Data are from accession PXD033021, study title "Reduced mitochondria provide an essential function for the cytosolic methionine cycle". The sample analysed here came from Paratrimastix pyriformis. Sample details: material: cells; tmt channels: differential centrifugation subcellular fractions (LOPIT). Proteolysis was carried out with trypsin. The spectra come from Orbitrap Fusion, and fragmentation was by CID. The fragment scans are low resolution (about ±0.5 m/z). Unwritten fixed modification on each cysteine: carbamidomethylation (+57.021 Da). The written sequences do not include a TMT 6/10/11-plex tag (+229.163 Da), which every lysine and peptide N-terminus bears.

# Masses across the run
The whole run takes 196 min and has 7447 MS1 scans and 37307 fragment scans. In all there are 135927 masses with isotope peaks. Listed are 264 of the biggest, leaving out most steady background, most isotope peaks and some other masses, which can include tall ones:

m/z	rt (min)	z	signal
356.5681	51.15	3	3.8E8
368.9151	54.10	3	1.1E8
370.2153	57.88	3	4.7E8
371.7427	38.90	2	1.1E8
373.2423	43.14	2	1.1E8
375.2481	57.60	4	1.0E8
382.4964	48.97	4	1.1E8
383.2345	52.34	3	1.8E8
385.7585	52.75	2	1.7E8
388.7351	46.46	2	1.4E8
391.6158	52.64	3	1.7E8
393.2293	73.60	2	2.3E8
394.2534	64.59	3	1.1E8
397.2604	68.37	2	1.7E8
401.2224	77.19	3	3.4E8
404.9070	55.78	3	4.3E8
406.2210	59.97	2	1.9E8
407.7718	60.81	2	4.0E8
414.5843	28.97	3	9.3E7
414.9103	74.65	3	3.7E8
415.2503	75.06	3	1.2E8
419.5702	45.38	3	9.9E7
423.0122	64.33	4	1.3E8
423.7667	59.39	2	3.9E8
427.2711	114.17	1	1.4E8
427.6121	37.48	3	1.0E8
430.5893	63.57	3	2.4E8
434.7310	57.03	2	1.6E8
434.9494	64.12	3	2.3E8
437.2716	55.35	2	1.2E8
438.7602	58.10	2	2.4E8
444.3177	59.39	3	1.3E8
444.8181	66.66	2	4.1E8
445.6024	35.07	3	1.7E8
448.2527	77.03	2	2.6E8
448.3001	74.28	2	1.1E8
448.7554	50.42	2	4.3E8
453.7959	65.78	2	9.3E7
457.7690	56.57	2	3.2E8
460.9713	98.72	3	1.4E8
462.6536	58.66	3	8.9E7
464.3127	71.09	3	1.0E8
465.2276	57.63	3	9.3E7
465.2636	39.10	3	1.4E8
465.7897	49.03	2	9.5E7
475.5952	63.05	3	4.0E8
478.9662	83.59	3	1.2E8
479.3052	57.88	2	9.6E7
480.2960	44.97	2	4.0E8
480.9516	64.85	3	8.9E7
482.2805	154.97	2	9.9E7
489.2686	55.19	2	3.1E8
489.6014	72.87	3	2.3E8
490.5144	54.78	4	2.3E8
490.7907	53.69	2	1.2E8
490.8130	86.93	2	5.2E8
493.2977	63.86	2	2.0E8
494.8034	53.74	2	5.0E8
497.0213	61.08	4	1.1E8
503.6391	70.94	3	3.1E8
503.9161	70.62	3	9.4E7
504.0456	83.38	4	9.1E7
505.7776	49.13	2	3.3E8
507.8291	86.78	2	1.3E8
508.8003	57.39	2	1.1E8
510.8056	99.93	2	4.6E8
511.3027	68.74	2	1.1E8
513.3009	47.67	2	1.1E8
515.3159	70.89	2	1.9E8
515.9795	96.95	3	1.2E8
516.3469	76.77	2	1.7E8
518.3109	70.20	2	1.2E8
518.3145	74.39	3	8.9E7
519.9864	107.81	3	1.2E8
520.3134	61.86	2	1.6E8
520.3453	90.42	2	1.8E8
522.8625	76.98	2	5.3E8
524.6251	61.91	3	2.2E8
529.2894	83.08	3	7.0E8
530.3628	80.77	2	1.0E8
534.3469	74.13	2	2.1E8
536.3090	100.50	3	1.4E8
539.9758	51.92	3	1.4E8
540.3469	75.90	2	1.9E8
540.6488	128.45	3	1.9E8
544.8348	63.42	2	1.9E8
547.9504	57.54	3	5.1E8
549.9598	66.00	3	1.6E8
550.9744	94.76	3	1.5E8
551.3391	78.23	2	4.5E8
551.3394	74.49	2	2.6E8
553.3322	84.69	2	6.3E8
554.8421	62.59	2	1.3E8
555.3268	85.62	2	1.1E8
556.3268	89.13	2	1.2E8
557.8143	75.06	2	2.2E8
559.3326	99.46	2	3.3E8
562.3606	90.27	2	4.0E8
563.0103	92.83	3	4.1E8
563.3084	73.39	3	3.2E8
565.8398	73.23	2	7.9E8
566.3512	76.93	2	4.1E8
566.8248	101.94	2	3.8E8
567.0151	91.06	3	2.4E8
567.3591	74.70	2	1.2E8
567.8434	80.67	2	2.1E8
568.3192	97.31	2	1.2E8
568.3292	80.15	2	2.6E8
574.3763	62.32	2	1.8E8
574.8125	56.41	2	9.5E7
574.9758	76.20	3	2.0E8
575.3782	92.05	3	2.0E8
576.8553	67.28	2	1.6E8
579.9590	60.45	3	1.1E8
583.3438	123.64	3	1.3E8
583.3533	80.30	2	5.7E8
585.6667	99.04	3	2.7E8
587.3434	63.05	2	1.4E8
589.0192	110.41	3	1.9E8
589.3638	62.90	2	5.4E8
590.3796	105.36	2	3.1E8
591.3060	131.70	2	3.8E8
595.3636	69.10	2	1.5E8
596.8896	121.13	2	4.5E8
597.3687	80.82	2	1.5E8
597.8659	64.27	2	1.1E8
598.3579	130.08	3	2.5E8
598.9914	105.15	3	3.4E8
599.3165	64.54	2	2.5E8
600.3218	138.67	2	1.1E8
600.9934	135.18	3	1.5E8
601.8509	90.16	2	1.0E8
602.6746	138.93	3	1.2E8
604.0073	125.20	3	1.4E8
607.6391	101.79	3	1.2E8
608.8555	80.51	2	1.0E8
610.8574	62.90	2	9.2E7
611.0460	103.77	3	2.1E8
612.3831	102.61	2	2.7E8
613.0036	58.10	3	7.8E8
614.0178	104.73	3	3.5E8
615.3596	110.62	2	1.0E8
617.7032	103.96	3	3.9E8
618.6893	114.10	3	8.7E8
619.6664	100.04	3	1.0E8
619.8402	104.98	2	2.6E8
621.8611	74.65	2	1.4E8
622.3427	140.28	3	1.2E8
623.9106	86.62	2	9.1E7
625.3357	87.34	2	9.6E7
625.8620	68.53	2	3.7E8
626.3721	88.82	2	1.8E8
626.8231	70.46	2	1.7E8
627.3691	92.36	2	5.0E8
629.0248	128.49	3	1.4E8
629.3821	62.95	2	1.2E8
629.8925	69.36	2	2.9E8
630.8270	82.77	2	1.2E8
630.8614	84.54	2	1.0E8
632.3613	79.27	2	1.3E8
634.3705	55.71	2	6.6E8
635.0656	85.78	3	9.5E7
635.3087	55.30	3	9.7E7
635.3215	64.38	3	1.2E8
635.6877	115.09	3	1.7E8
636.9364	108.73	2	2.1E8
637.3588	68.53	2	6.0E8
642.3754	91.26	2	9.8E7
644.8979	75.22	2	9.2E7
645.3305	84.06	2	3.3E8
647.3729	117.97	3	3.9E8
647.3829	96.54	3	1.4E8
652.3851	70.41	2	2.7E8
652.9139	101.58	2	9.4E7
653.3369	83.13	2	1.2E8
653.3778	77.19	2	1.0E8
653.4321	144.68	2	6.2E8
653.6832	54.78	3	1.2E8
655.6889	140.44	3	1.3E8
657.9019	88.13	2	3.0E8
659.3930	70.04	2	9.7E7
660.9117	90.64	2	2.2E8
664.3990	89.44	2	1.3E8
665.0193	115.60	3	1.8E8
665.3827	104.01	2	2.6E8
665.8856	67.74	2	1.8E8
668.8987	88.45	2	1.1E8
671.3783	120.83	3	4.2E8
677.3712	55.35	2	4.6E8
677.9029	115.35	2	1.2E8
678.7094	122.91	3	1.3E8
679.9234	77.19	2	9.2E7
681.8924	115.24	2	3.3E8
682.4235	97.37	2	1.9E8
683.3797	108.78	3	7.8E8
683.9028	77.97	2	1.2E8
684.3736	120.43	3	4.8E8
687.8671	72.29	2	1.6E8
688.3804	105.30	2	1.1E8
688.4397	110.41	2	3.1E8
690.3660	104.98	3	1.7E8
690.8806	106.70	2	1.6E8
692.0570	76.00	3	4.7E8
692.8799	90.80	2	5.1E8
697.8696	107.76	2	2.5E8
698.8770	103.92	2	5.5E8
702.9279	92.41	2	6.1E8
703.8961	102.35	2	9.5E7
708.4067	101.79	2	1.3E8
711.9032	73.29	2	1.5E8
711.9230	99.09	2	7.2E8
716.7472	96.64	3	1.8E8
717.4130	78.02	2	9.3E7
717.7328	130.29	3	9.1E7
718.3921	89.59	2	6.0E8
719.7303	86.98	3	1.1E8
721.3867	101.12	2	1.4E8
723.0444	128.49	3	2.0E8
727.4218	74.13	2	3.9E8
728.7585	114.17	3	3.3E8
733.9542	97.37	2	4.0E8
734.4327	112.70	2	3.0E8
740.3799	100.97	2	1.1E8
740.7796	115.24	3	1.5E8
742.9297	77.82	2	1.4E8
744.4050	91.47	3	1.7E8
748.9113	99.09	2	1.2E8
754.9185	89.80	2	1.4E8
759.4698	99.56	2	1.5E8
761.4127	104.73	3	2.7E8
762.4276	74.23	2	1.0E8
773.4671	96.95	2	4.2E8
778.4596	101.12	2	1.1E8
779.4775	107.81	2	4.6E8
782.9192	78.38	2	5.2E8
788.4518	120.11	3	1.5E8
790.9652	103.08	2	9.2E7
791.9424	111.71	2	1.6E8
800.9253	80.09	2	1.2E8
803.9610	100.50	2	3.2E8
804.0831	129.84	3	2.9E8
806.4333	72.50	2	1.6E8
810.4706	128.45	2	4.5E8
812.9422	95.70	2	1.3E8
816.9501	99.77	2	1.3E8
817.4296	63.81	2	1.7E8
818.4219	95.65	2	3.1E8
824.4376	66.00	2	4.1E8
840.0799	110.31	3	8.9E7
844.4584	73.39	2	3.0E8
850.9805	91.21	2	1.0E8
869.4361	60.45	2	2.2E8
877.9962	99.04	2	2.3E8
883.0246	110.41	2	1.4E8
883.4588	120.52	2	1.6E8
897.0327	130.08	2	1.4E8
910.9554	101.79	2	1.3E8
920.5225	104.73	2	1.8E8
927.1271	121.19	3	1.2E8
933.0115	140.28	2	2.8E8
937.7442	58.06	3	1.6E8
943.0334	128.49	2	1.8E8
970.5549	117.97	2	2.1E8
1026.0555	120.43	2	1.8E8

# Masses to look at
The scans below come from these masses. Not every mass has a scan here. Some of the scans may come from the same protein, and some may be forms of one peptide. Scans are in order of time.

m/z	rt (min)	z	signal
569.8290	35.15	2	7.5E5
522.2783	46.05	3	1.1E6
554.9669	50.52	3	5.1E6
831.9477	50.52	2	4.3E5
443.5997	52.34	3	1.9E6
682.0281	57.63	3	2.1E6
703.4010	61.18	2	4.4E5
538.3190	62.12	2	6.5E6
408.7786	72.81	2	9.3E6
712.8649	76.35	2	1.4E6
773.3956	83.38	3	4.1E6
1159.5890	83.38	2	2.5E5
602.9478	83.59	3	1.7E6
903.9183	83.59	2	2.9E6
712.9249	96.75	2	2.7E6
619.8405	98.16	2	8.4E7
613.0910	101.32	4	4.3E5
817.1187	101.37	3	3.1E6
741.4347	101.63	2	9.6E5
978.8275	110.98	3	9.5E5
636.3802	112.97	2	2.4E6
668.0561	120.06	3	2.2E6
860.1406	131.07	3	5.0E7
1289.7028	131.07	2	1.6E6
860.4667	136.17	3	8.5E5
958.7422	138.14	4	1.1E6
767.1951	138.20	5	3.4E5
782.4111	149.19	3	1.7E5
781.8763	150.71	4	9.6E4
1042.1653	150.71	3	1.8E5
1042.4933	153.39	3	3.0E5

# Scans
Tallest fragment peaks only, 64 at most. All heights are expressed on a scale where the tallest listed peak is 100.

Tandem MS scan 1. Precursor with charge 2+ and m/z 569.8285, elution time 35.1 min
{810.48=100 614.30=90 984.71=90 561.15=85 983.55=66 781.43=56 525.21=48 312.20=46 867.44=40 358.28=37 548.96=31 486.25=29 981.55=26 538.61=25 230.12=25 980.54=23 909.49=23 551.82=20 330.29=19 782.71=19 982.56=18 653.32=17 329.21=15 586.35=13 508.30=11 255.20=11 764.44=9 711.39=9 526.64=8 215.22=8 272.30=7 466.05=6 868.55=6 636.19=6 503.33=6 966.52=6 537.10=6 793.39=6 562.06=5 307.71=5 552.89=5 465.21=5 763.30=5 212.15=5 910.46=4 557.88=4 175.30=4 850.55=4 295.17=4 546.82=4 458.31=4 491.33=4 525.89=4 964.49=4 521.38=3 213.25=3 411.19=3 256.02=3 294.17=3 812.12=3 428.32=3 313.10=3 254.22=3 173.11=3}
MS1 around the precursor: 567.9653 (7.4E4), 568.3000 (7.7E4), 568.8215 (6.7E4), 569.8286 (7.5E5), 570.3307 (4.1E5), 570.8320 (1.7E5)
Interpreted peaks:
y3 +GPR 329.21
y4 +V 428.32
y5 +P 525.21
y6 +Q 653.32
y7 +Q 781.43
b1 +Q 358.28
b2 +Q 486.25
b3 +Q 614.30
b4 +P 711.39
b5 +V 810.48
b6 +G 867.44
b7 +P 964.49
y2-H2O 254.22
y2-NH3 255.20
y4-NH3 411.19
y5-NH3 508.30
y7-NH3 764.44
b5-NH3 793.39
a1 330.29
a2 458.31
a3 586.35
prec-H2O++ 561.15
b6 iso1 868.55
Suggested sequence: QQQPVGPR
Probability: 98%

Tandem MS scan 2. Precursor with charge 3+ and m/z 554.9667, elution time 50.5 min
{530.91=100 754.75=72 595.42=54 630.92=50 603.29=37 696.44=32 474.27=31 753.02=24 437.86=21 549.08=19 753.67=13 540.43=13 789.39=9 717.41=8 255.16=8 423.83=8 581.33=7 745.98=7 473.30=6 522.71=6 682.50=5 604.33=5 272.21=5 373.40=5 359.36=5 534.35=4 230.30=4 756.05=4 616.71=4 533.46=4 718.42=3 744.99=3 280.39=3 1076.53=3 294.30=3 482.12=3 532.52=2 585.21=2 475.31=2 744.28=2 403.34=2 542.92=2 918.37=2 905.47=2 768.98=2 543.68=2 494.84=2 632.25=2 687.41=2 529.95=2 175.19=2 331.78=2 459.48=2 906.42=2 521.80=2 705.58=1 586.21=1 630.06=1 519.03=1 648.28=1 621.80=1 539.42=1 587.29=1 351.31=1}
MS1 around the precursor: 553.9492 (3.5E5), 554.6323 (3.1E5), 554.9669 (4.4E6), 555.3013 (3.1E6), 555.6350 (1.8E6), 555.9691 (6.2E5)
Interpreted peaks:
y2 +PR 272.21
y3 +M 403.34
y4 +A 474.27
y5 +E 603.29
y7 +AD 789.39
y8 +E 918.37
y10 +GT 1076.53
b3++ +KGT 373.40
b4++ +E 437.86
b5++ +A 473.30
b6++ +D 530.91
b7++ +E 595.42
b8++ +A 630.92
b9++ +M 696.44
b10++ +P 744.99
y2-NH3 255.16
a3 717.41
prec-H2O+++ 549.08
y4 iso1 475.31
y5 iso1 604.33
Suggested sequence: KGTEADEAMPR
Probability: 99%

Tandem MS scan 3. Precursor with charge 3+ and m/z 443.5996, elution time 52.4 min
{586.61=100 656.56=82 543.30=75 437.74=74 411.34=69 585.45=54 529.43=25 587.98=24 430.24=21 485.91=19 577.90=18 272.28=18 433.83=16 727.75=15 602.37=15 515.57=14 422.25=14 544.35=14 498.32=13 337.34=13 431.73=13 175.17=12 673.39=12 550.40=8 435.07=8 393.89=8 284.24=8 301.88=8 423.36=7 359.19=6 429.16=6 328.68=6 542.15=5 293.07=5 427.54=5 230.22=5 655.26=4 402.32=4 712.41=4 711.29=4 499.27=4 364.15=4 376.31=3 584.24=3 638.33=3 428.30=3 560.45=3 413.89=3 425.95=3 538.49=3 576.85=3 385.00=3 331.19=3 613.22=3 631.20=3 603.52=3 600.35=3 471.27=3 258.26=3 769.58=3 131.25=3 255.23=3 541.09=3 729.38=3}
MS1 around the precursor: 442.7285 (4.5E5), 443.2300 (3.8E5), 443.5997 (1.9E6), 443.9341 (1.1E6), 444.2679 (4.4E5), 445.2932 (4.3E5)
Interpreted peaks:
y1 +R 175.17
y2 +P 272.28
y5 +SSR 602.37
y5++ 301.88
y6 +A 673.39
y6++ 337.34
y7++ +L 393.89
y9++ +AL 485.91
b1 +E 359.19
b2 +A 430.24
b3 +L 543.30
b4 +L 656.56
b8++ 529.43
b9++ +P 577.90
y3-NH3 411.34
y4-NH3 498.32
a1 331.19
a2 402.32
y4 or a3 515.57
prec-H2O+++ 437.74
y4-NH3 iso1 499.27
b3 iso1 544.35
y5 iso1 603.52
Suggested sequence: EALLASSRPR
Probability: 99%

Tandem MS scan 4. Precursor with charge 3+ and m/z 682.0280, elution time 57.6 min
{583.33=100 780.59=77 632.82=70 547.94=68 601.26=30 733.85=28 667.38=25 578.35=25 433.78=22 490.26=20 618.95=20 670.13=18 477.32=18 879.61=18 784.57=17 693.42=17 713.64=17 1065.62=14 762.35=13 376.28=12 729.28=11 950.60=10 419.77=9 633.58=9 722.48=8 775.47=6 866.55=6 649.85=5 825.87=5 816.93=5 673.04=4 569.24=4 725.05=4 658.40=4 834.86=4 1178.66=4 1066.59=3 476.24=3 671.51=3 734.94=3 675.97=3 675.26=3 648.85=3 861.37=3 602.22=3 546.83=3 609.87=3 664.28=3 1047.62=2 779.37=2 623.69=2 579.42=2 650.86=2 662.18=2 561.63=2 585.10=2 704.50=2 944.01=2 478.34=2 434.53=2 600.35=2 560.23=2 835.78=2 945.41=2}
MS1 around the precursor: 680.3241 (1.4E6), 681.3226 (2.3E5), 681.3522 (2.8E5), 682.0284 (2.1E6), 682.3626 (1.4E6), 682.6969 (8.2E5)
Interpreted peaks:
y1 +K 376.28
y2 +T 477.32
y3 +T 578.35
y4 +D 693.42
y5 +S 780.59
y6 +V 879.61
y7 +A 950.60
y8 +D 1065.62
y9 +L 1178.66
y10++ +H 658.40
y11++ +Q 722.48
b3 +QQD 601.26
b4 +Q 729.28
b5 +H 866.55
b5++ 433.78
b6++ +L 490.26
b7++ +D 547.94
b8++ +A 583.33
b9++ +V 632.82
b11++ +SD 733.85
b12++ +T 784.57
y5-H2O 762.35
y11-H2O++ 713.64
b10-H2O++ 667.38
y2 iso1 478.34
y3 iso1 579.42
b3 iso1 602.22
y8 iso1 1066.59
Suggested sequence: QQDQHLDAVSDTTK
Probability: 99%

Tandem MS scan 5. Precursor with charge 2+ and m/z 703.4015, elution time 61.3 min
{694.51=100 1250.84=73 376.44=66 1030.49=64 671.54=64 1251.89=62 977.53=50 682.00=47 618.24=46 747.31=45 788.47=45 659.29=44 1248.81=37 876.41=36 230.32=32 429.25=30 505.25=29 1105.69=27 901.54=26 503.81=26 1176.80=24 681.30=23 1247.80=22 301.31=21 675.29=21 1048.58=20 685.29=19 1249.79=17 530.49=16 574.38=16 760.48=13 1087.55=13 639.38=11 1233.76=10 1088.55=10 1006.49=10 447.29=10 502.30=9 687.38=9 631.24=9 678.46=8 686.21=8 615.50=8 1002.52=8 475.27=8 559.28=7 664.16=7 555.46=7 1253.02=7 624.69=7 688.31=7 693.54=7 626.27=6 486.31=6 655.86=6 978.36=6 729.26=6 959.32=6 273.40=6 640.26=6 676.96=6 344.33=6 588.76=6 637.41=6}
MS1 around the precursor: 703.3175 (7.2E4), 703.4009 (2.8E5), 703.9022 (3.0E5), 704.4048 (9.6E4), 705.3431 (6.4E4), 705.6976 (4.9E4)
Interpreted peaks:
y1 +K 376.44
y2 +E 505.25
y3 +L 618.24
y4 +E 747.31
y5 +E 876.41
y6 +T 977.53
y7 +Q 1105.69
b1 +A 301.31
b2 +Q 429.25
b3 +T 530.49
b4 +E 659.29
b5 +E 788.47
b6 +L 901.54
b7 +E 1030.49
y7-H2O 1087.55
a3 502.30
a7 1002.52
prec-H2O++ 694.51
y6 iso1 978.36
y7-H2O iso1 1088.55
Suggested sequence: AQTEELEK
Probability: 99%

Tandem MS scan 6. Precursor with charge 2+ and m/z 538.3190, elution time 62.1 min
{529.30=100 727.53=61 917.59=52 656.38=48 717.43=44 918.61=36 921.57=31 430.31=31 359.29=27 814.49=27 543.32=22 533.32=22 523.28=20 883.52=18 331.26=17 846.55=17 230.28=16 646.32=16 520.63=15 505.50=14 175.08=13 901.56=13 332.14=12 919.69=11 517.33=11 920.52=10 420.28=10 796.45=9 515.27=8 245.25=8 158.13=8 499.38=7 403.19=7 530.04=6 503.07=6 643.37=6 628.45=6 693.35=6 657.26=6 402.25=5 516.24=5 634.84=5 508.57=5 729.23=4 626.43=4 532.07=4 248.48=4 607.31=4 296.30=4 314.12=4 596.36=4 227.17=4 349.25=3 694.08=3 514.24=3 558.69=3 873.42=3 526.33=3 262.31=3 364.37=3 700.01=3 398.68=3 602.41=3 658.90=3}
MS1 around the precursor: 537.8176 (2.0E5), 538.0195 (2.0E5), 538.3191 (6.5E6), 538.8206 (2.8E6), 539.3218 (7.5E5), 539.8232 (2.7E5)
Against scan 3, the neutral mass is about 253.15 Da lighter. Recurring here: that scan's b1, b2, b3, b4 and y1. Moved by the same mass: that scan's y5 to 349.25 (y3 here), y6 to 420.28 (y4 here).
Interpreted peaks:
y1 +R 175.08
y3 +SS 349.25
y4 +A 420.28
y5 +L 533.32
y6 +L 646.32
y7 +A 717.43
b1 +E 359.29
b2 +A 430.31
b3 +L 543.32
b4 +L 656.38
b5 +A 727.53
b6 +S 814.49
b7 +S 901.56
y1-NH3 158.13
y4-NH3 403.19
b6-H2O 796.45
b7-H2O 883.52
a1 331.26
a3 or y5-H2O 515.27
prec-H2O++ 529.30
b4 iso1 657.26
Suggested sequence: EALLASSR
Probability: 99%

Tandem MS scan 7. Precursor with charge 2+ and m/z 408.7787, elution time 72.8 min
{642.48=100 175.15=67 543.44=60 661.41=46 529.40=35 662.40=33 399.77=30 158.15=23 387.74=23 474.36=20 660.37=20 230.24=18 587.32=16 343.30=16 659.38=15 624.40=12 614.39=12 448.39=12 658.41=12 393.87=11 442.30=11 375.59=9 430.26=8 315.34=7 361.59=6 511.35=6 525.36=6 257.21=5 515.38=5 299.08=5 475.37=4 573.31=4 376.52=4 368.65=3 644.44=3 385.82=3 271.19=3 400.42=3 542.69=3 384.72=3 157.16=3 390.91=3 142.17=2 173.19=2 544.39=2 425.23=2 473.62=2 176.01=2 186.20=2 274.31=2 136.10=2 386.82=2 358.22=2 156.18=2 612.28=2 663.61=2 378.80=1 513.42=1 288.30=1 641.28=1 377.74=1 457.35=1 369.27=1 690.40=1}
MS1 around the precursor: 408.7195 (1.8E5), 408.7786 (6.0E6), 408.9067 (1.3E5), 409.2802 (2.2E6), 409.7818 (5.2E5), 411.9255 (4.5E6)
Interpreted peaks: nothing assigned
Suggested sequence: none found

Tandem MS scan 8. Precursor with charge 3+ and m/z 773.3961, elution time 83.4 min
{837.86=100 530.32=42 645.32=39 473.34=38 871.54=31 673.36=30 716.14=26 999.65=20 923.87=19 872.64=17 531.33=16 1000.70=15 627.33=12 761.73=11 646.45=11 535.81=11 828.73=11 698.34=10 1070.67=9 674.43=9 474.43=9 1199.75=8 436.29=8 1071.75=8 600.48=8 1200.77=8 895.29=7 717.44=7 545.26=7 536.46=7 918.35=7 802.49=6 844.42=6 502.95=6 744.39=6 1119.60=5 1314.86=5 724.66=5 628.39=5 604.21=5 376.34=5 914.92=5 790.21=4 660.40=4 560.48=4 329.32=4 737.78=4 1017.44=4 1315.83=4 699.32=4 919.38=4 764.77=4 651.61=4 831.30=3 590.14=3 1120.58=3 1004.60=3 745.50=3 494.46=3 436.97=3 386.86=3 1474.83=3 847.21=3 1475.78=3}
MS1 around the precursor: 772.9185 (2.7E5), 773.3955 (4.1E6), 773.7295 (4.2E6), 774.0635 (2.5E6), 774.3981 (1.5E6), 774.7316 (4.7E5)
Interpreted peaks:
y1 +K 376.34
y2 +P 473.34
y3 +G 530.32
y4 +D 645.32
y6 +QA 844.42
y7 +C 1004.60
y7++ 502.95
y8 +D 1119.60
y8++ 560.48
y10++ +AE 660.40
b1 +V 329.32
b3 +TD 545.26
b5 +GA 673.36
b7 +VV 871.54
b8 +Q 999.65
b9 +A 1070.67
b9++ 535.81
b10 +E 1199.75
b10++ 600.48
b11 +D 1314.86
b12 +C 1474.83
b14++ +QA 837.86
b16++ +DG 923.87
y4-H2O 627.33
y5-H2O 698.34
b14-H2O++ 828.73
y5 or y11-NH3++ 716.14
y2 iso1 474.43
y3 iso1 531.33
y4 iso1 646.45
b5 iso1 674.43
y5-H2O iso1 699.32
b7 iso1 872.64
b8 iso1 1000.70
b9 iso1 1071.75
y8 iso1 1120.58
b10 iso1 1200.77
b11 iso1 1315.83
b12 iso1 1475.78
Suggested sequence: VTDGAVVQAEDCQADGPK
Probability: 99%

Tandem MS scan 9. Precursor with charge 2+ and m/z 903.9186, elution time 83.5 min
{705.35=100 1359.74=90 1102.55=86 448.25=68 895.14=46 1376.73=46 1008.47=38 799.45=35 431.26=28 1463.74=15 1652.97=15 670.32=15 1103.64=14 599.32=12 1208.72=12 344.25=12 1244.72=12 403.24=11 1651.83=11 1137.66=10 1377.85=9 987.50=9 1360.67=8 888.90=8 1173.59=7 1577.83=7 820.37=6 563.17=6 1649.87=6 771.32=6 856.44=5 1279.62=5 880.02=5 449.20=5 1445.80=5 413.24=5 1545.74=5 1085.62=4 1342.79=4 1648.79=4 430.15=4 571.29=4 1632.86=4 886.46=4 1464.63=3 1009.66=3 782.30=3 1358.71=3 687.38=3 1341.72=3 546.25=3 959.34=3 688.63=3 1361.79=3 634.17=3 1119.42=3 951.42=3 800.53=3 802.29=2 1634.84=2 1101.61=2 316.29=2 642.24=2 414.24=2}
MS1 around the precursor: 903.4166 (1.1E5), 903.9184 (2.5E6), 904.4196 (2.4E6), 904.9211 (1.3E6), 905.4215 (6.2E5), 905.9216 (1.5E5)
Interpreted peaks:
y3 +WSR 448.25
y4 +D 563.17
y6 +AA 705.35
y7 +D 820.37
y8 +M 951.42
y9 +G 1008.47
y10 +E 1137.66
y11 +A 1208.72
y12 +A 1279.62
y13 +P 1376.73
y14 +S 1463.74
b1 +N 344.25
b2 +S 431.26
b4 +PA 599.32
b5 +A 670.32
b6 +E 799.45
b7 +G 856.44
b8 +M 987.50
b9 +D 1102.55
b10 +A 1173.59
b11 +A 1244.72
b12 +D 1359.74
b13 +W 1545.74
b14 +S 1632.86
y4-NH3 546.25
y6-H2O 687.38
y10-H2O 1119.42
y13-H2O 1358.71
y14-H2O 1445.80
b2-H2O 413.24
b6-NH3 782.30
b9-NH3 1085.62
b12-H2O 1341.72
a1 316.29
a2 403.24
a4 571.29
prec-H2O++ 895.14
y3 iso1 449.20
b6 iso1 800.53
y9 iso1 1009.66
b9 iso1 1103.64
b12 iso1 1360.67
y13 iso1 1377.85
y14 iso1 1464.63
Suggested sequence: NSPAAEGMDAADWSR
Probability: 99%

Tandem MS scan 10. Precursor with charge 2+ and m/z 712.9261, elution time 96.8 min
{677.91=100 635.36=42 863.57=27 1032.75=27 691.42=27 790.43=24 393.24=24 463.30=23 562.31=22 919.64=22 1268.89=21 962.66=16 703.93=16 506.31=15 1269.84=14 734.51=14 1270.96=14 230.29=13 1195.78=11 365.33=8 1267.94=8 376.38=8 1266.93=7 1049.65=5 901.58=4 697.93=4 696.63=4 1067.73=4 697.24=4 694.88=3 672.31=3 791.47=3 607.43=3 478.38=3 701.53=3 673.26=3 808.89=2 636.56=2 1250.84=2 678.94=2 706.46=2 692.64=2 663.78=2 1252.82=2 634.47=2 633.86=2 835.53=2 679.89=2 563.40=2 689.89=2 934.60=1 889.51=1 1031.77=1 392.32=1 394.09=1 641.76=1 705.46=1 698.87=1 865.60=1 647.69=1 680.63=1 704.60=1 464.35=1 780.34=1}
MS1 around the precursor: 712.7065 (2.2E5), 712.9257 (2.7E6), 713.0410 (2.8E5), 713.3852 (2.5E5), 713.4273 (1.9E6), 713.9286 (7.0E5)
Interpreted peaks:
y1 +K 376.38
y2 +S 463.30
y3 +V 562.31
y4 +E 691.42
y5 +V 790.43
y6 +E 919.64
y7 +L 1032.75
b1 +Y 393.24
b2 +L 506.31
b3 +E 635.36
b4 +V 734.51
b5 +E 863.57
b6 +V 962.66
b7 +S 1049.65
y6-H2O 901.58
a1 365.33
a2 478.38
a3 607.43
a4 706.46
prec-H2O++ 703.93
b1 iso1 394.09
y2 iso1 464.35
y3 iso1 563.40
y5 iso1 791.47
Suggested sequence: YLEVEVSK
Probability: 99%

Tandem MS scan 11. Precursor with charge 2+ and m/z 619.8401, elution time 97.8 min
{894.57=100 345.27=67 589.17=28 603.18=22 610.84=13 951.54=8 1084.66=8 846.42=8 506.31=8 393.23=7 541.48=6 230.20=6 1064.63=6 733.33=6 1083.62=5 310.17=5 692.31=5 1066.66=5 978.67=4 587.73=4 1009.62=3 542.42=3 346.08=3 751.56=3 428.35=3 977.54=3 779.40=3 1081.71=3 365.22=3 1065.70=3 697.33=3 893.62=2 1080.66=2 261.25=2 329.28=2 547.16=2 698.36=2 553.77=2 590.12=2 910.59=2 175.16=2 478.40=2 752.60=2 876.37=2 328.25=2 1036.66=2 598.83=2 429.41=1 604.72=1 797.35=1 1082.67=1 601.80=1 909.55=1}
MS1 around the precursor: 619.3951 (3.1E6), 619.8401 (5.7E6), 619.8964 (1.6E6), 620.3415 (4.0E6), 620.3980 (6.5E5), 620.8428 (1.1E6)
Interpreted peaks:
y1 +R 175.16
y3 +GI 345.27
y5 +SN(deam) 547.16
y6 +W 733.33
y7 +I 846.42
b1 +Y 393.23
b2 +I 506.31
b3 +W 692.31
b4 +S 779.40
b5 +N(deam) 894.57
b6 +G 951.54
b7 +I 1064.63
a1 365.22
prec-H2O++ 610.84
b7 iso1 1065.70
Suggested sequence: YIWSN(deam)GIR
Probability: 99%

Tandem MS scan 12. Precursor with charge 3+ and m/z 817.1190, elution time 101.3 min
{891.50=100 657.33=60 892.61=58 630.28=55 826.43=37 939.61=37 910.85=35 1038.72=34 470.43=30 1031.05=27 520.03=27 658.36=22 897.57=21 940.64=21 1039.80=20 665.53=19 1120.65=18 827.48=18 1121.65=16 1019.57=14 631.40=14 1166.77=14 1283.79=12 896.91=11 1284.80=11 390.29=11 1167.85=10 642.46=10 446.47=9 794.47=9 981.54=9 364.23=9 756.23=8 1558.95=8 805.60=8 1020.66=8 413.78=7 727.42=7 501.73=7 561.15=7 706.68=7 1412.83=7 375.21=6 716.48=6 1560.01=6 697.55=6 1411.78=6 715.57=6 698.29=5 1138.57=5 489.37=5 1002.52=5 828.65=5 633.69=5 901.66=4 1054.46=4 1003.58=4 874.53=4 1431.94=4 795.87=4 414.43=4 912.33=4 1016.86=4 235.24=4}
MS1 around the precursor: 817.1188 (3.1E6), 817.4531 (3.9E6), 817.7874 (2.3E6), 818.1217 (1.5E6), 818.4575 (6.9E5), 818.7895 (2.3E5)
Interpreted peaks:
y4 390.29
y5 +V 489.37
y7 +PA 657.33
y8 +H 794.47
y9 +P 891.50
y9++ 446.47
y10 +Q 1019.57
y11 +T 1120.65
y12 +Y 1283.79
y12++ 642.46
y13 +Q 1411.78
y13++ 706.68
y14++ +V 756.23
y17++ +PVL 910.85
b4 630.28
b5 +P 727.42
b5++ 364.23
b6 +V 826.43
b6++ 413.78
b7 +L 939.61
b7++ 470.43
b8 +V 1038.72
b8++ 520.03
b9 +Q 1166.77
b10++ +Y 665.53
b12 +TQ 1558.95
b14++ +PH 896.91
b17++ +PAV 1031.05
y9-NH3 874.53
y10-NH3 1002.52
y17-H2O++ 901.66
b11-H2O 1412.83
b4 iso1 631.40
y7 iso1 658.36
b6 iso1 827.48
y9 iso1 892.61
b7 iso1 940.64
b8 iso1 1039.80
y11 iso1 1121.65
b9 iso1 1167.85
y12 iso1 1284.80
b12 iso1 1560.01
Suggested sequence: LTADPVLVQYTQPHPAVGGTR
Probability: 99%

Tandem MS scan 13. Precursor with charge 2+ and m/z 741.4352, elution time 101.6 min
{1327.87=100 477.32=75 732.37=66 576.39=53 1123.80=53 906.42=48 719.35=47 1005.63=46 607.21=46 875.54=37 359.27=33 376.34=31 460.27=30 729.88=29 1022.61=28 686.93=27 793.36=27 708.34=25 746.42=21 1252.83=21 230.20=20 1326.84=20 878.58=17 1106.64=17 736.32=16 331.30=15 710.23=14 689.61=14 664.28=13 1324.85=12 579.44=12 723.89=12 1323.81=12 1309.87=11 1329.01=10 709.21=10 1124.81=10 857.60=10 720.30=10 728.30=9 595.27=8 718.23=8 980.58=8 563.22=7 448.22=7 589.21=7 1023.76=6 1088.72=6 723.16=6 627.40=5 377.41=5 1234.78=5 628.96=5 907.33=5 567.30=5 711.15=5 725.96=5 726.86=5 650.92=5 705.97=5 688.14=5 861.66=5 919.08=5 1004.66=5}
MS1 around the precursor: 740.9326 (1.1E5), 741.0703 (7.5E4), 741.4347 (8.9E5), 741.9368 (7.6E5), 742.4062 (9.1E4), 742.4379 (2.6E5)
Interpreted peaks:
y1 +K 376.34
y2 +T 477.32
y3 +V 576.39
y4 +L 689.61
y5 +G 746.42
y6 +E 875.54
y7 +F 1022.61
y8 +T 1123.80
b1 +E 359.27
b2 +T 460.27
b3 +F 607.21
b4 +E 736.32
b5 +G 793.36
b6 +L 906.42
b7 +V 1005.63
b8 +T 1106.64
y6-H2O 857.60
y7-H2O 1004.66
b3-H2O 589.21
b4-H2O 718.23
b8-H2O 1088.72
a1 331.30
a3 579.44
a4 708.34
a6 878.58
prec-H2O++ 732.37
y1 iso1 377.41
b6 iso1 907.33
y7 iso1 1023.76
y8 iso1 1124.81
Suggested sequence: ETFEGLVTK
Probability: 99%

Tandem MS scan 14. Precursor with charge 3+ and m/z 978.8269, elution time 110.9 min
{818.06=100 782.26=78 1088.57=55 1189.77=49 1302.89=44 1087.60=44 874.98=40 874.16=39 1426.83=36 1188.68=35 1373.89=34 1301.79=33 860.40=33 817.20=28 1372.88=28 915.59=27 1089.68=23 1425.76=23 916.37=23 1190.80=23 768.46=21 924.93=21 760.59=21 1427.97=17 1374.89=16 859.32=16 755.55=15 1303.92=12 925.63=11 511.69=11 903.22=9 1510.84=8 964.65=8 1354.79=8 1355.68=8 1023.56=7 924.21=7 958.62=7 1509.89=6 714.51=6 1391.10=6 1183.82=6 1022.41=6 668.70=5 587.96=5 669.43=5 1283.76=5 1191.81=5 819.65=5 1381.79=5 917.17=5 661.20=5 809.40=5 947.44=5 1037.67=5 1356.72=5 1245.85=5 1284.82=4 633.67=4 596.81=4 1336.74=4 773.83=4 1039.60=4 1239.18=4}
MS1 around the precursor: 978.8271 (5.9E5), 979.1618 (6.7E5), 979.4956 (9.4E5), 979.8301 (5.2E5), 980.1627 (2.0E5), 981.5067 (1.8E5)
Interpreted peaks:
y9 1087.60
y10 +T 1188.68
y11 +I 1301.79
y12 +A 1372.88
y13 +H 1509.89
y13++ 755.55
b5 760.59
b11 1425.76
b12++ +H 782.26
b14++ +AI 874.16
b15++ +T 924.93
b17++ +PE 1037.67
b15-H2O++ 915.59
Suggested sequence: SENTVVYCTAAHAITPECLQTLAR
Probability: 99%

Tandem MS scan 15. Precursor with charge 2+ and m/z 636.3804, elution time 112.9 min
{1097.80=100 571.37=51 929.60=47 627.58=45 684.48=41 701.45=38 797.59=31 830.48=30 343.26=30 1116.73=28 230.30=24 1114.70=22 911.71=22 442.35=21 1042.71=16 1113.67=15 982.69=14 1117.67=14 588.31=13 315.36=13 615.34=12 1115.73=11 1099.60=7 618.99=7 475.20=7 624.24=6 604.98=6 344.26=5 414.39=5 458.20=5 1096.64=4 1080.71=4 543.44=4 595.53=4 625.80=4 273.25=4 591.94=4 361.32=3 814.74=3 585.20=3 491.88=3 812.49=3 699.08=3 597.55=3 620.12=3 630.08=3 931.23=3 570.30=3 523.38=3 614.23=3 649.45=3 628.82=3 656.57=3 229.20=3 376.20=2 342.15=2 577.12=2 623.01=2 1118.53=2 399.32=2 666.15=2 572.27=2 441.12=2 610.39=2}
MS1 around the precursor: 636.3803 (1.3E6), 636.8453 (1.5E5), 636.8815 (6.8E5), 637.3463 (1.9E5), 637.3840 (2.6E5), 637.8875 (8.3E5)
Interpreted peaks:
y3 +ADR 361.32
y4 +N 475.20
y5 +L 588.31
y6 +L 701.45
y7 +E 830.48
y8 +V 929.60
b1 +L 343.26
b2 +V 442.35
b3 +E 571.37
b4 +L 684.48
b5 +L 797.59
b6 +N 911.71
b7 +A 982.69
b8 +D 1097.80
y2-NH3 273.25
y4-NH3 458.20
y5-H2O 570.30
y7-H2O 812.49
b8-NH3 1080.71
a1 315.36
a2 414.39
a3 543.44
prec-H2O++ 627.58
b3 iso1 572.27
Suggested sequence: LVELLNADR
Probability: 99%

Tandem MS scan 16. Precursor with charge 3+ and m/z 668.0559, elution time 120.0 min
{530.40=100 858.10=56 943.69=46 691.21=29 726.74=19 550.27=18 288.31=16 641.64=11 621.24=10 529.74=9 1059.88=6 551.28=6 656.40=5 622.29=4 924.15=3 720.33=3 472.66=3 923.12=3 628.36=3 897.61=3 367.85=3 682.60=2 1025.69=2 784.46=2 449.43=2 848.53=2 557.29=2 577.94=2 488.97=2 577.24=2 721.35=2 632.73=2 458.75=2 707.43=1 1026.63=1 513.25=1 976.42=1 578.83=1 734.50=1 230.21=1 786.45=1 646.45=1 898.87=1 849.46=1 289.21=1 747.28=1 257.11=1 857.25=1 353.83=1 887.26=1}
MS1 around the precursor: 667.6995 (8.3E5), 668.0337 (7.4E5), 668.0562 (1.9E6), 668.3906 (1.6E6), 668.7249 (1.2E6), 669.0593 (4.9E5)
Interpreted peaks:
y2 +LR 288.31
y8 943.69
y8++ 472.66
y9++ +D 529.74
b2++ +FK 367.85
b5 +PID 1059.88
b11++ 858.10
Suggested sequence: FKPIDPVTGWDLR
Probability: 99%

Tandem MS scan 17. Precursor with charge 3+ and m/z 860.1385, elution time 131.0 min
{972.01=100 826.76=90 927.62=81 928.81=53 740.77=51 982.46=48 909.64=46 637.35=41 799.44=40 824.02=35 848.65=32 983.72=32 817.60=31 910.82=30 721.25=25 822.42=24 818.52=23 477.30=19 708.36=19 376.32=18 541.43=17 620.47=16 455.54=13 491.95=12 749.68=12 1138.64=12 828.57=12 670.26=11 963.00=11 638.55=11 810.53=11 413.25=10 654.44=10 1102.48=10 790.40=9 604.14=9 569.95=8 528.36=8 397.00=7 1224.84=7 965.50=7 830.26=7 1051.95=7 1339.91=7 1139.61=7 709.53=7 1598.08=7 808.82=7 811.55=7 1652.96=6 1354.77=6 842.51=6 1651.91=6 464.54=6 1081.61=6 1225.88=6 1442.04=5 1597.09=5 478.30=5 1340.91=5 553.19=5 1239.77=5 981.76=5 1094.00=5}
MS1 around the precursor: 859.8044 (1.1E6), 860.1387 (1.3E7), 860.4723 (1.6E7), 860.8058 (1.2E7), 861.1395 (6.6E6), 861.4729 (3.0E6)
Interpreted peaks:
y1 +K 376.32
y2 +T 477.30
y3 +C 637.35
y4 +A 708.36
y5 +N 822.42
y6 +C 982.46
y6++ 491.95
y7 +V 1081.61
y8 +G 1138.64
y8++ 569.95
y9++ +T 620.47
y10 +D 1354.77
y13 +PSL 1651.91
y13++ 826.76
y16++ +SSV 963.00
b3 +VLV 541.43
b4 +I 654.44
b6 +SS 828.57
b7 +V 927.62
b10 +PSL 1224.84
b11 +D 1339.91
b11++ 670.26
b12++ +T 721.25
b13++ +G 749.68
b14 +V 1597.09
b14++ 799.44
b17++ +CNA 972.01
b19++ +CT 1102.48
y6-NH3 965.50
y13-H2O++ 817.60
b6-H2O 810.53
b7-H2O 909.64
b10-H2O++ 604.14
b13-H2O++ 740.77
y2 iso1 478.30
y3 iso1 638.55
y4 iso1 709.53
b6-H2O iso1 811.55
b7-H2O iso1 910.82
b7 iso1 928.81
y8 iso1 1139.61
b10 iso1 1225.88
b11 iso1 1340.91
y13 iso1 1652.96
Suggested sequence: VLVISSVPSLDTGVCNACTK
Probability: 99%

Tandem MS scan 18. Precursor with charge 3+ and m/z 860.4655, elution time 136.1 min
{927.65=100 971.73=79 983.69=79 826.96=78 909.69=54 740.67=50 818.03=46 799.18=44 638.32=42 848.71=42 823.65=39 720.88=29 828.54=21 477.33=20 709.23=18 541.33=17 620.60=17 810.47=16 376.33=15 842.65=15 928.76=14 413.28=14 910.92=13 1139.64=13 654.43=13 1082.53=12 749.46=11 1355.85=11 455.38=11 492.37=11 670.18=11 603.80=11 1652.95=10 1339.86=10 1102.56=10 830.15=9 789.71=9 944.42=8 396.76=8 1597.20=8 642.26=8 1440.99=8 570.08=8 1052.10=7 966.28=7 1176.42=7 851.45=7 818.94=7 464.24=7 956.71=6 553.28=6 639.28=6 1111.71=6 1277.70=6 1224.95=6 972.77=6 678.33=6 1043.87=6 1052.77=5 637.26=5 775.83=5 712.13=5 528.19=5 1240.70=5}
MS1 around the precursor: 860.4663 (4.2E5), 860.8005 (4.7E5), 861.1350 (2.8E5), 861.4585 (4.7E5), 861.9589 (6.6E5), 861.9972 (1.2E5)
Relative to scan 17, this peptide measures about 0.98 Da heavier. Shared peaks include scan 17's b14++, b17++, b19++, y1, y2, y3, y6++ and y13++.
Interpreted peaks:
y1 +K 376.33
y2 +T 477.33
y3 +C 637.26
y5 +N(deam)A 823.65
y6 +C 983.69
y6++ 492.37
y7 +V 1082.53
y8 +G 1139.64
y9 +T 1240.70
y10 +D 1355.85
y10++ 678.33
y13 +PSL 1652.95
y13++ 826.96
b3 +VLV 541.33
b4 +I 654.43
b6 +SS 828.54
b7 +V 927.65
b9 +PS 1111.71
b10 +L 1224.95
b11 +D 1339.86
b12 +T 1440.99
b12++ 720.88
b13++ +G 749.46
b14 +V 1597.20
b14++ 799.18
b17++ +CN(deam)A 971.73
b18++ +C 1052.10
b19++ +T 1102.56
y13-H2O++ 818.03
b6-H2O 810.47
b7-H2O 909.69
b12-H2O++ 712.13
b13-H2O++ 740.67
b7 iso1 928.76
Suggested sequence: VLVISSVPSLDTGVCN(deam)ACTK
Probability: 65%

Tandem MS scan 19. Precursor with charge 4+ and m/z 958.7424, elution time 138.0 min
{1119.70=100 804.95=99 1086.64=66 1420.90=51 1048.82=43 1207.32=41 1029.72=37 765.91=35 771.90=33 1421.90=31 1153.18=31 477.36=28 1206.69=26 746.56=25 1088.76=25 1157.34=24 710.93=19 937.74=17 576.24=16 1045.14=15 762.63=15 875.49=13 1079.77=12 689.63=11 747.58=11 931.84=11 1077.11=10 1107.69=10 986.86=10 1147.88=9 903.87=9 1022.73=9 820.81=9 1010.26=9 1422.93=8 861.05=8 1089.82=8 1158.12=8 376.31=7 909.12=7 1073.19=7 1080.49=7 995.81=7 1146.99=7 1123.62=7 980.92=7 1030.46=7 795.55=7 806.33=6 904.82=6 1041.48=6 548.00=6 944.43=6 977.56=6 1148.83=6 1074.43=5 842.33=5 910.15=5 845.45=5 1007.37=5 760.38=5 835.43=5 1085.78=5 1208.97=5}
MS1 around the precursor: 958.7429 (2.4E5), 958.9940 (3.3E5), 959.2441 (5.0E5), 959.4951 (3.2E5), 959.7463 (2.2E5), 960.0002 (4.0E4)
Against scan 13, this peptide measures about 2350.08 Da heavier. Shared peaks include scan 13's y1, y2, y4, y5, y6, y7 and y8.
Interpreted peaks:
y1 +K 376.31
y2 +T 477.36
y4 +LV 689.63
y5 +G 746.56
y6 +E 875.49
y7 +F 1022.73
y8 +T 1123.62
y11 +PAE 1420.90
y11++ 710.93
y12++ +V 760.38
y23+++ 1010.26
b7 1007.37
b10++ +EKF 820.81
b14++ 1045.14
b15++ +S 1088.76
b16++ +H 1157.34
b16+++ 771.90
b17++ +V 1206.69
b17+++ 804.95
b19+++ +PA 861.05
b20+++ +E 903.87
b21+++ +T 937.74
b23+++ +FE 1029.72
b24+++ +G 1048.82
b25+++ +L 1086.64
b26+++ +V 1119.70
b27+++ +T 1153.18
b15-H2O++ 1079.77
y3 or y14-H2O+++ 576.24
y11 iso1 1421.90
Suggested sequence: SEDEDSDEKFYSVVSHVPAETFEGLVTK
Probability: 99%

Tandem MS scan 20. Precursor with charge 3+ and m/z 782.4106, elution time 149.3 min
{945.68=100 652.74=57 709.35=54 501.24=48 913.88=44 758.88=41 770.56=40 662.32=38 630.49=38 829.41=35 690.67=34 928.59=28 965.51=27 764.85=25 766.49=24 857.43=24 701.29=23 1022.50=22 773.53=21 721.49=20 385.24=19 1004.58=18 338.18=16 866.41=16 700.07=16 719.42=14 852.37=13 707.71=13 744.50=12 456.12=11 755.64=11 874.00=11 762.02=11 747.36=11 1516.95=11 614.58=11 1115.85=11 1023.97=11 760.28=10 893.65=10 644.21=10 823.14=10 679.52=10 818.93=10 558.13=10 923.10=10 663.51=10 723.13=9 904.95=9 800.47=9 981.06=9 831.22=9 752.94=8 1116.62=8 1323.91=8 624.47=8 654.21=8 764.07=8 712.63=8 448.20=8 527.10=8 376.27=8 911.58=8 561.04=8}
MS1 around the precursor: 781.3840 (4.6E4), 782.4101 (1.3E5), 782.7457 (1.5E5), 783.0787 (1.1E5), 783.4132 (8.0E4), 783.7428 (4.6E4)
Interpreted peaks:
y2 +YR 338.18
y3 +Y 501.24
y5 +SL 701.29
y6 +Q 829.41
y7 +V 928.59
y11++ 662.32
y12++ +G 690.67
y13++ +L 747.36
b4 721.49
b5 +M 852.37
b6 +L 965.51
b7 +G 1022.50
b9++ +PQ 624.47
b10++ +G 652.74
b11++ +L 709.35
b12++ +V 758.88
b13++ +Q 823.14
b14++ +S 866.41
b15++ +L 923.10
y7-NH3 911.58
b14-H2O++ 857.43
b15-H2O++ 913.88
b16++ or b7-H2O 1004.58
Suggested sequence: SFQEMLGPQGLVQSLYYR
Probability: 99%

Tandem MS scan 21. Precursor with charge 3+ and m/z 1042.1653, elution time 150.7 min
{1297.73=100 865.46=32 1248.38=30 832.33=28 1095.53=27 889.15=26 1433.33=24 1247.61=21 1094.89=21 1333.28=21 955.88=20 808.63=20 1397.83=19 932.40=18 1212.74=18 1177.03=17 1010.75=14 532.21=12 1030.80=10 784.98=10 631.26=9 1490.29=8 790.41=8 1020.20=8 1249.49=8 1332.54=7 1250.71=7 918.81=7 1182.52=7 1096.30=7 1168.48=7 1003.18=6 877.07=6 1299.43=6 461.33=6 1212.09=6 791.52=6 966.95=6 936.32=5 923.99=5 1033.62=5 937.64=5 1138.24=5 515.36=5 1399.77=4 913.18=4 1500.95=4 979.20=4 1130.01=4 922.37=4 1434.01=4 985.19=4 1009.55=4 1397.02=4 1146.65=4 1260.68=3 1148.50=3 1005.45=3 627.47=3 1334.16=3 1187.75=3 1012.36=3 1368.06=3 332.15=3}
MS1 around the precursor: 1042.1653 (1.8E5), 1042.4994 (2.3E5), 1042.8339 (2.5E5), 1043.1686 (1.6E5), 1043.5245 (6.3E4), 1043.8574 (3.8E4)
Interpreted peaks:
y3 +ANQ 332.15
y5 +AE 532.21
y6 +V 631.26
y9 +YAA 936.32
b5 790.41
b17++ 1094.89
b18++ +Y 1177.03
b19++ +A 1212.09
b20++ +A 1247.61
b22++ +VA 1332.54
b23++ +E 1397.02
Suggested sequence: YAQVVPEMTDHPDYEAIYAAVAEANQ
Probability: 90%

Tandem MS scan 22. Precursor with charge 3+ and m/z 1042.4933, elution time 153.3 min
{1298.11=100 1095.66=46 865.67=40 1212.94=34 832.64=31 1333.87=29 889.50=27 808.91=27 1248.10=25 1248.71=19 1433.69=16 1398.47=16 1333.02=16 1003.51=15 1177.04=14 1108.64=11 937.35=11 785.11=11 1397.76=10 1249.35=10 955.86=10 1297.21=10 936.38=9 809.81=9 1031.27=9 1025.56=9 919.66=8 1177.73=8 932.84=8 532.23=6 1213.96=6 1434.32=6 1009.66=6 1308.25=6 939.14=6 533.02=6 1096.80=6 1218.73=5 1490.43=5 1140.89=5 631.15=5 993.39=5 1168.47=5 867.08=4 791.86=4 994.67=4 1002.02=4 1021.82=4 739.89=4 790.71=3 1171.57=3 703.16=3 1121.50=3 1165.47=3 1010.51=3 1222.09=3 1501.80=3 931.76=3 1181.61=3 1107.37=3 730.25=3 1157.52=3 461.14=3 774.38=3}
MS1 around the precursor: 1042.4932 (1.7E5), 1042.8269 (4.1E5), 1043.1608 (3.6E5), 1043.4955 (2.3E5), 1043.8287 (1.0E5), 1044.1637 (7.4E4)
Against scan 21, this peptide measures about 0.98 Da heavier. Recurring here: scan 21's b18++, b20++, b22++, y5, y6 and y9.
Interpreted peaks:
y4 461.14
y5 +A 532.23
y6 +V 631.15
y9 +YAA 936.38
b15++ 1003.51
b17++ +AI 1095.66
b18++ +Y 1177.04
b19++ +A 1212.94
b20++ +A 1248.10
b21++ +V 1298.11
b22++ +A 1333.02
b23++ +E 1397.76
y10-H2O 1031.27
Suggested sequence: YAQ(deam)VVPEMTDHPDYEAIYAAVAEANQ
Probability: 65%

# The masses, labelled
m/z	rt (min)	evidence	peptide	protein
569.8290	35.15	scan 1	QQQPVGPR	RNA-binding protein 28 (A0ABQ8UX37)
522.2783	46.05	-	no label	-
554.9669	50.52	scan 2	KGTEADEAMPR	RNA-binding protein 28 (A0ABQ8UX37)
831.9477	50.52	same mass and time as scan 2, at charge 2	KGTEADEAMPR	RNA-binding protein 28 (A0ABQ8UX37)
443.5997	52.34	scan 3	EALLASSRPR	Syntaxin 10 L homeolog (A0ABQ8UV35)
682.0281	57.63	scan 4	QQDQHLDAVSDTTK	Syntaxin 10 L homeolog (A0ABQ8UV35)
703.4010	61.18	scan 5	AQTEELEK	DNA repair protein RAD50 (A0ABQ8UTX3)
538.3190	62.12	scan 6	EALLASSR	Syntaxin 10 L homeolog (A0ABQ8UV35)
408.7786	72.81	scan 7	no label	-
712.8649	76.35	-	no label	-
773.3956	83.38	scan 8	VTDGAVVQAEDCQADGPK	ADP-ribosylation/crystallin J1 (A0ABQ8UE06)
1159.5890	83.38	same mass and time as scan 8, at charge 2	VTDGAVVQAEDCQADGPK	ADP-ribosylation/crystallin J1 (A0ABQ8UE06)
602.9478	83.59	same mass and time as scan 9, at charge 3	NSPAAEGMDAADWSR	RNA-binding protein 28 (A0ABQ8UX37)
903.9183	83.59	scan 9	NSPAAEGMDAADWSR	RNA-binding protein 28 (A0ABQ8UX37)
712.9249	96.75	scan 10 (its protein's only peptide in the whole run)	YLEVEVSK	RRM domain-containing protein (A0ABQ8UEJ0) (rests on one peptide)
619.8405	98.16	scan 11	YIWSN(deam)GIR	DNA repair protein RAD50 (A0ABQ8UTX3)
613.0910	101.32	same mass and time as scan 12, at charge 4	LTADPVLVQYTQPHPAVGGTR	ADP-ribosylation/crystallin J1 (A0ABQ8UE06)
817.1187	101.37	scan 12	LTADPVLVQYTQPHPAVGGTR	ADP-ribosylation/crystallin J1 (A0ABQ8UE06)
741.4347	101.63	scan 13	ETFEGLVTK	DNA repair protein RAD50 (A0ABQ8UTX3)
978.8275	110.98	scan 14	SENTVVYCTAAHAITPECLQTLAR	ADP-ribosylation/crystallin J1 (A0ABQ8UE06)
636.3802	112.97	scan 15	LVELLNADR	Tetratricopeptide repeat protein 21B (A0ABQ8UCD6)
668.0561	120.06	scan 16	FKPIDPVTGWDLR	ADP-ribosylation/crystallin J1 (A0ABQ8UE06)
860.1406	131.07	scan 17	VLVISSVPSLDTGVCNACTK	Thiol peroxidase (A0ABQ8UNY7)
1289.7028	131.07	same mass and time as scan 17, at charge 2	VLVISSVPSLDTGVCNACTK	Thiol peroxidase (A0ABQ8UNY7)
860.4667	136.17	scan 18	VLVISSVPSLDTGVCN(deam)ACTK (uncertain)	Thiol peroxidase (A0ABQ8UNY7), if the peptide is right
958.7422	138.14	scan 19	SEDEDSDEKFYSVVSHVPAETFEGLVTK	DNA repair protein RAD50 (A0ABQ8UTX3)
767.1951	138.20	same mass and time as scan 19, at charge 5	SEDEDSDEKFYSVVSHVPAETFEGLVTK	DNA repair protein RAD50 (A0ABQ8UTX3)
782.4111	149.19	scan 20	SFQEMLGPQGLVQSLYYR	a variant or close relative of ADP-ribosylation/crystallin J1 (A0ABQ8UE06)
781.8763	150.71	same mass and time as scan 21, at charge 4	YAQVVPEMTDHPDYEAIYAAVAEANQ	Thiol peroxidase (A0ABQ8UNY7)
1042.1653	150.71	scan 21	YAQVVPEMTDHPDYEAIYAAVAEANQ	Thiol peroxidase (A0ABQ8UNY7)
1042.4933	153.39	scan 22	YAQ(deam)VVPEMTDHPDYEAIYAAVAEANQ (uncertain)	Thiol peroxidase (A0ABQ8UNY7), if the peptide is right

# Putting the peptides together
- Scans 1, 2 and 9: 3 peptides of RNA-binding protein 28 (PAPYR_408, A0ABQ8UX37). These scans cover residues 112-126, 394-401 and 512-522 of its 543 residues.
- Scans 3, 4 and 6: 3 peptides of Syntaxin 10 L homeolog (PAPYR_1045, A0ABQ8UV35). These scans cover residues 186-195 and 230-243 of its 306 residues.
- Scans 5, 11, 13 and 19: 4 peptides of DNA repair protein RAD50 (PAPYR_561, A0ABQ8UTX3). These scans cover residues 105-112, 127-154 and 458-465 of its 819 residues.
- Scans 8, 12, 14, 16 and 20: 5 peptides of ADP-ribosylation/crystallin J1 (PAPYR_6986, A0ABQ8UE06) or of its close relatives.
- Scans 17 and 21: 2 peptides of Thiol peroxidase (PAPYR_3549, A0ABQ8UNY7). These scans cover residues 51-70 and 146-171 of its 171 residues. Scans 18 and 22 may belong here too.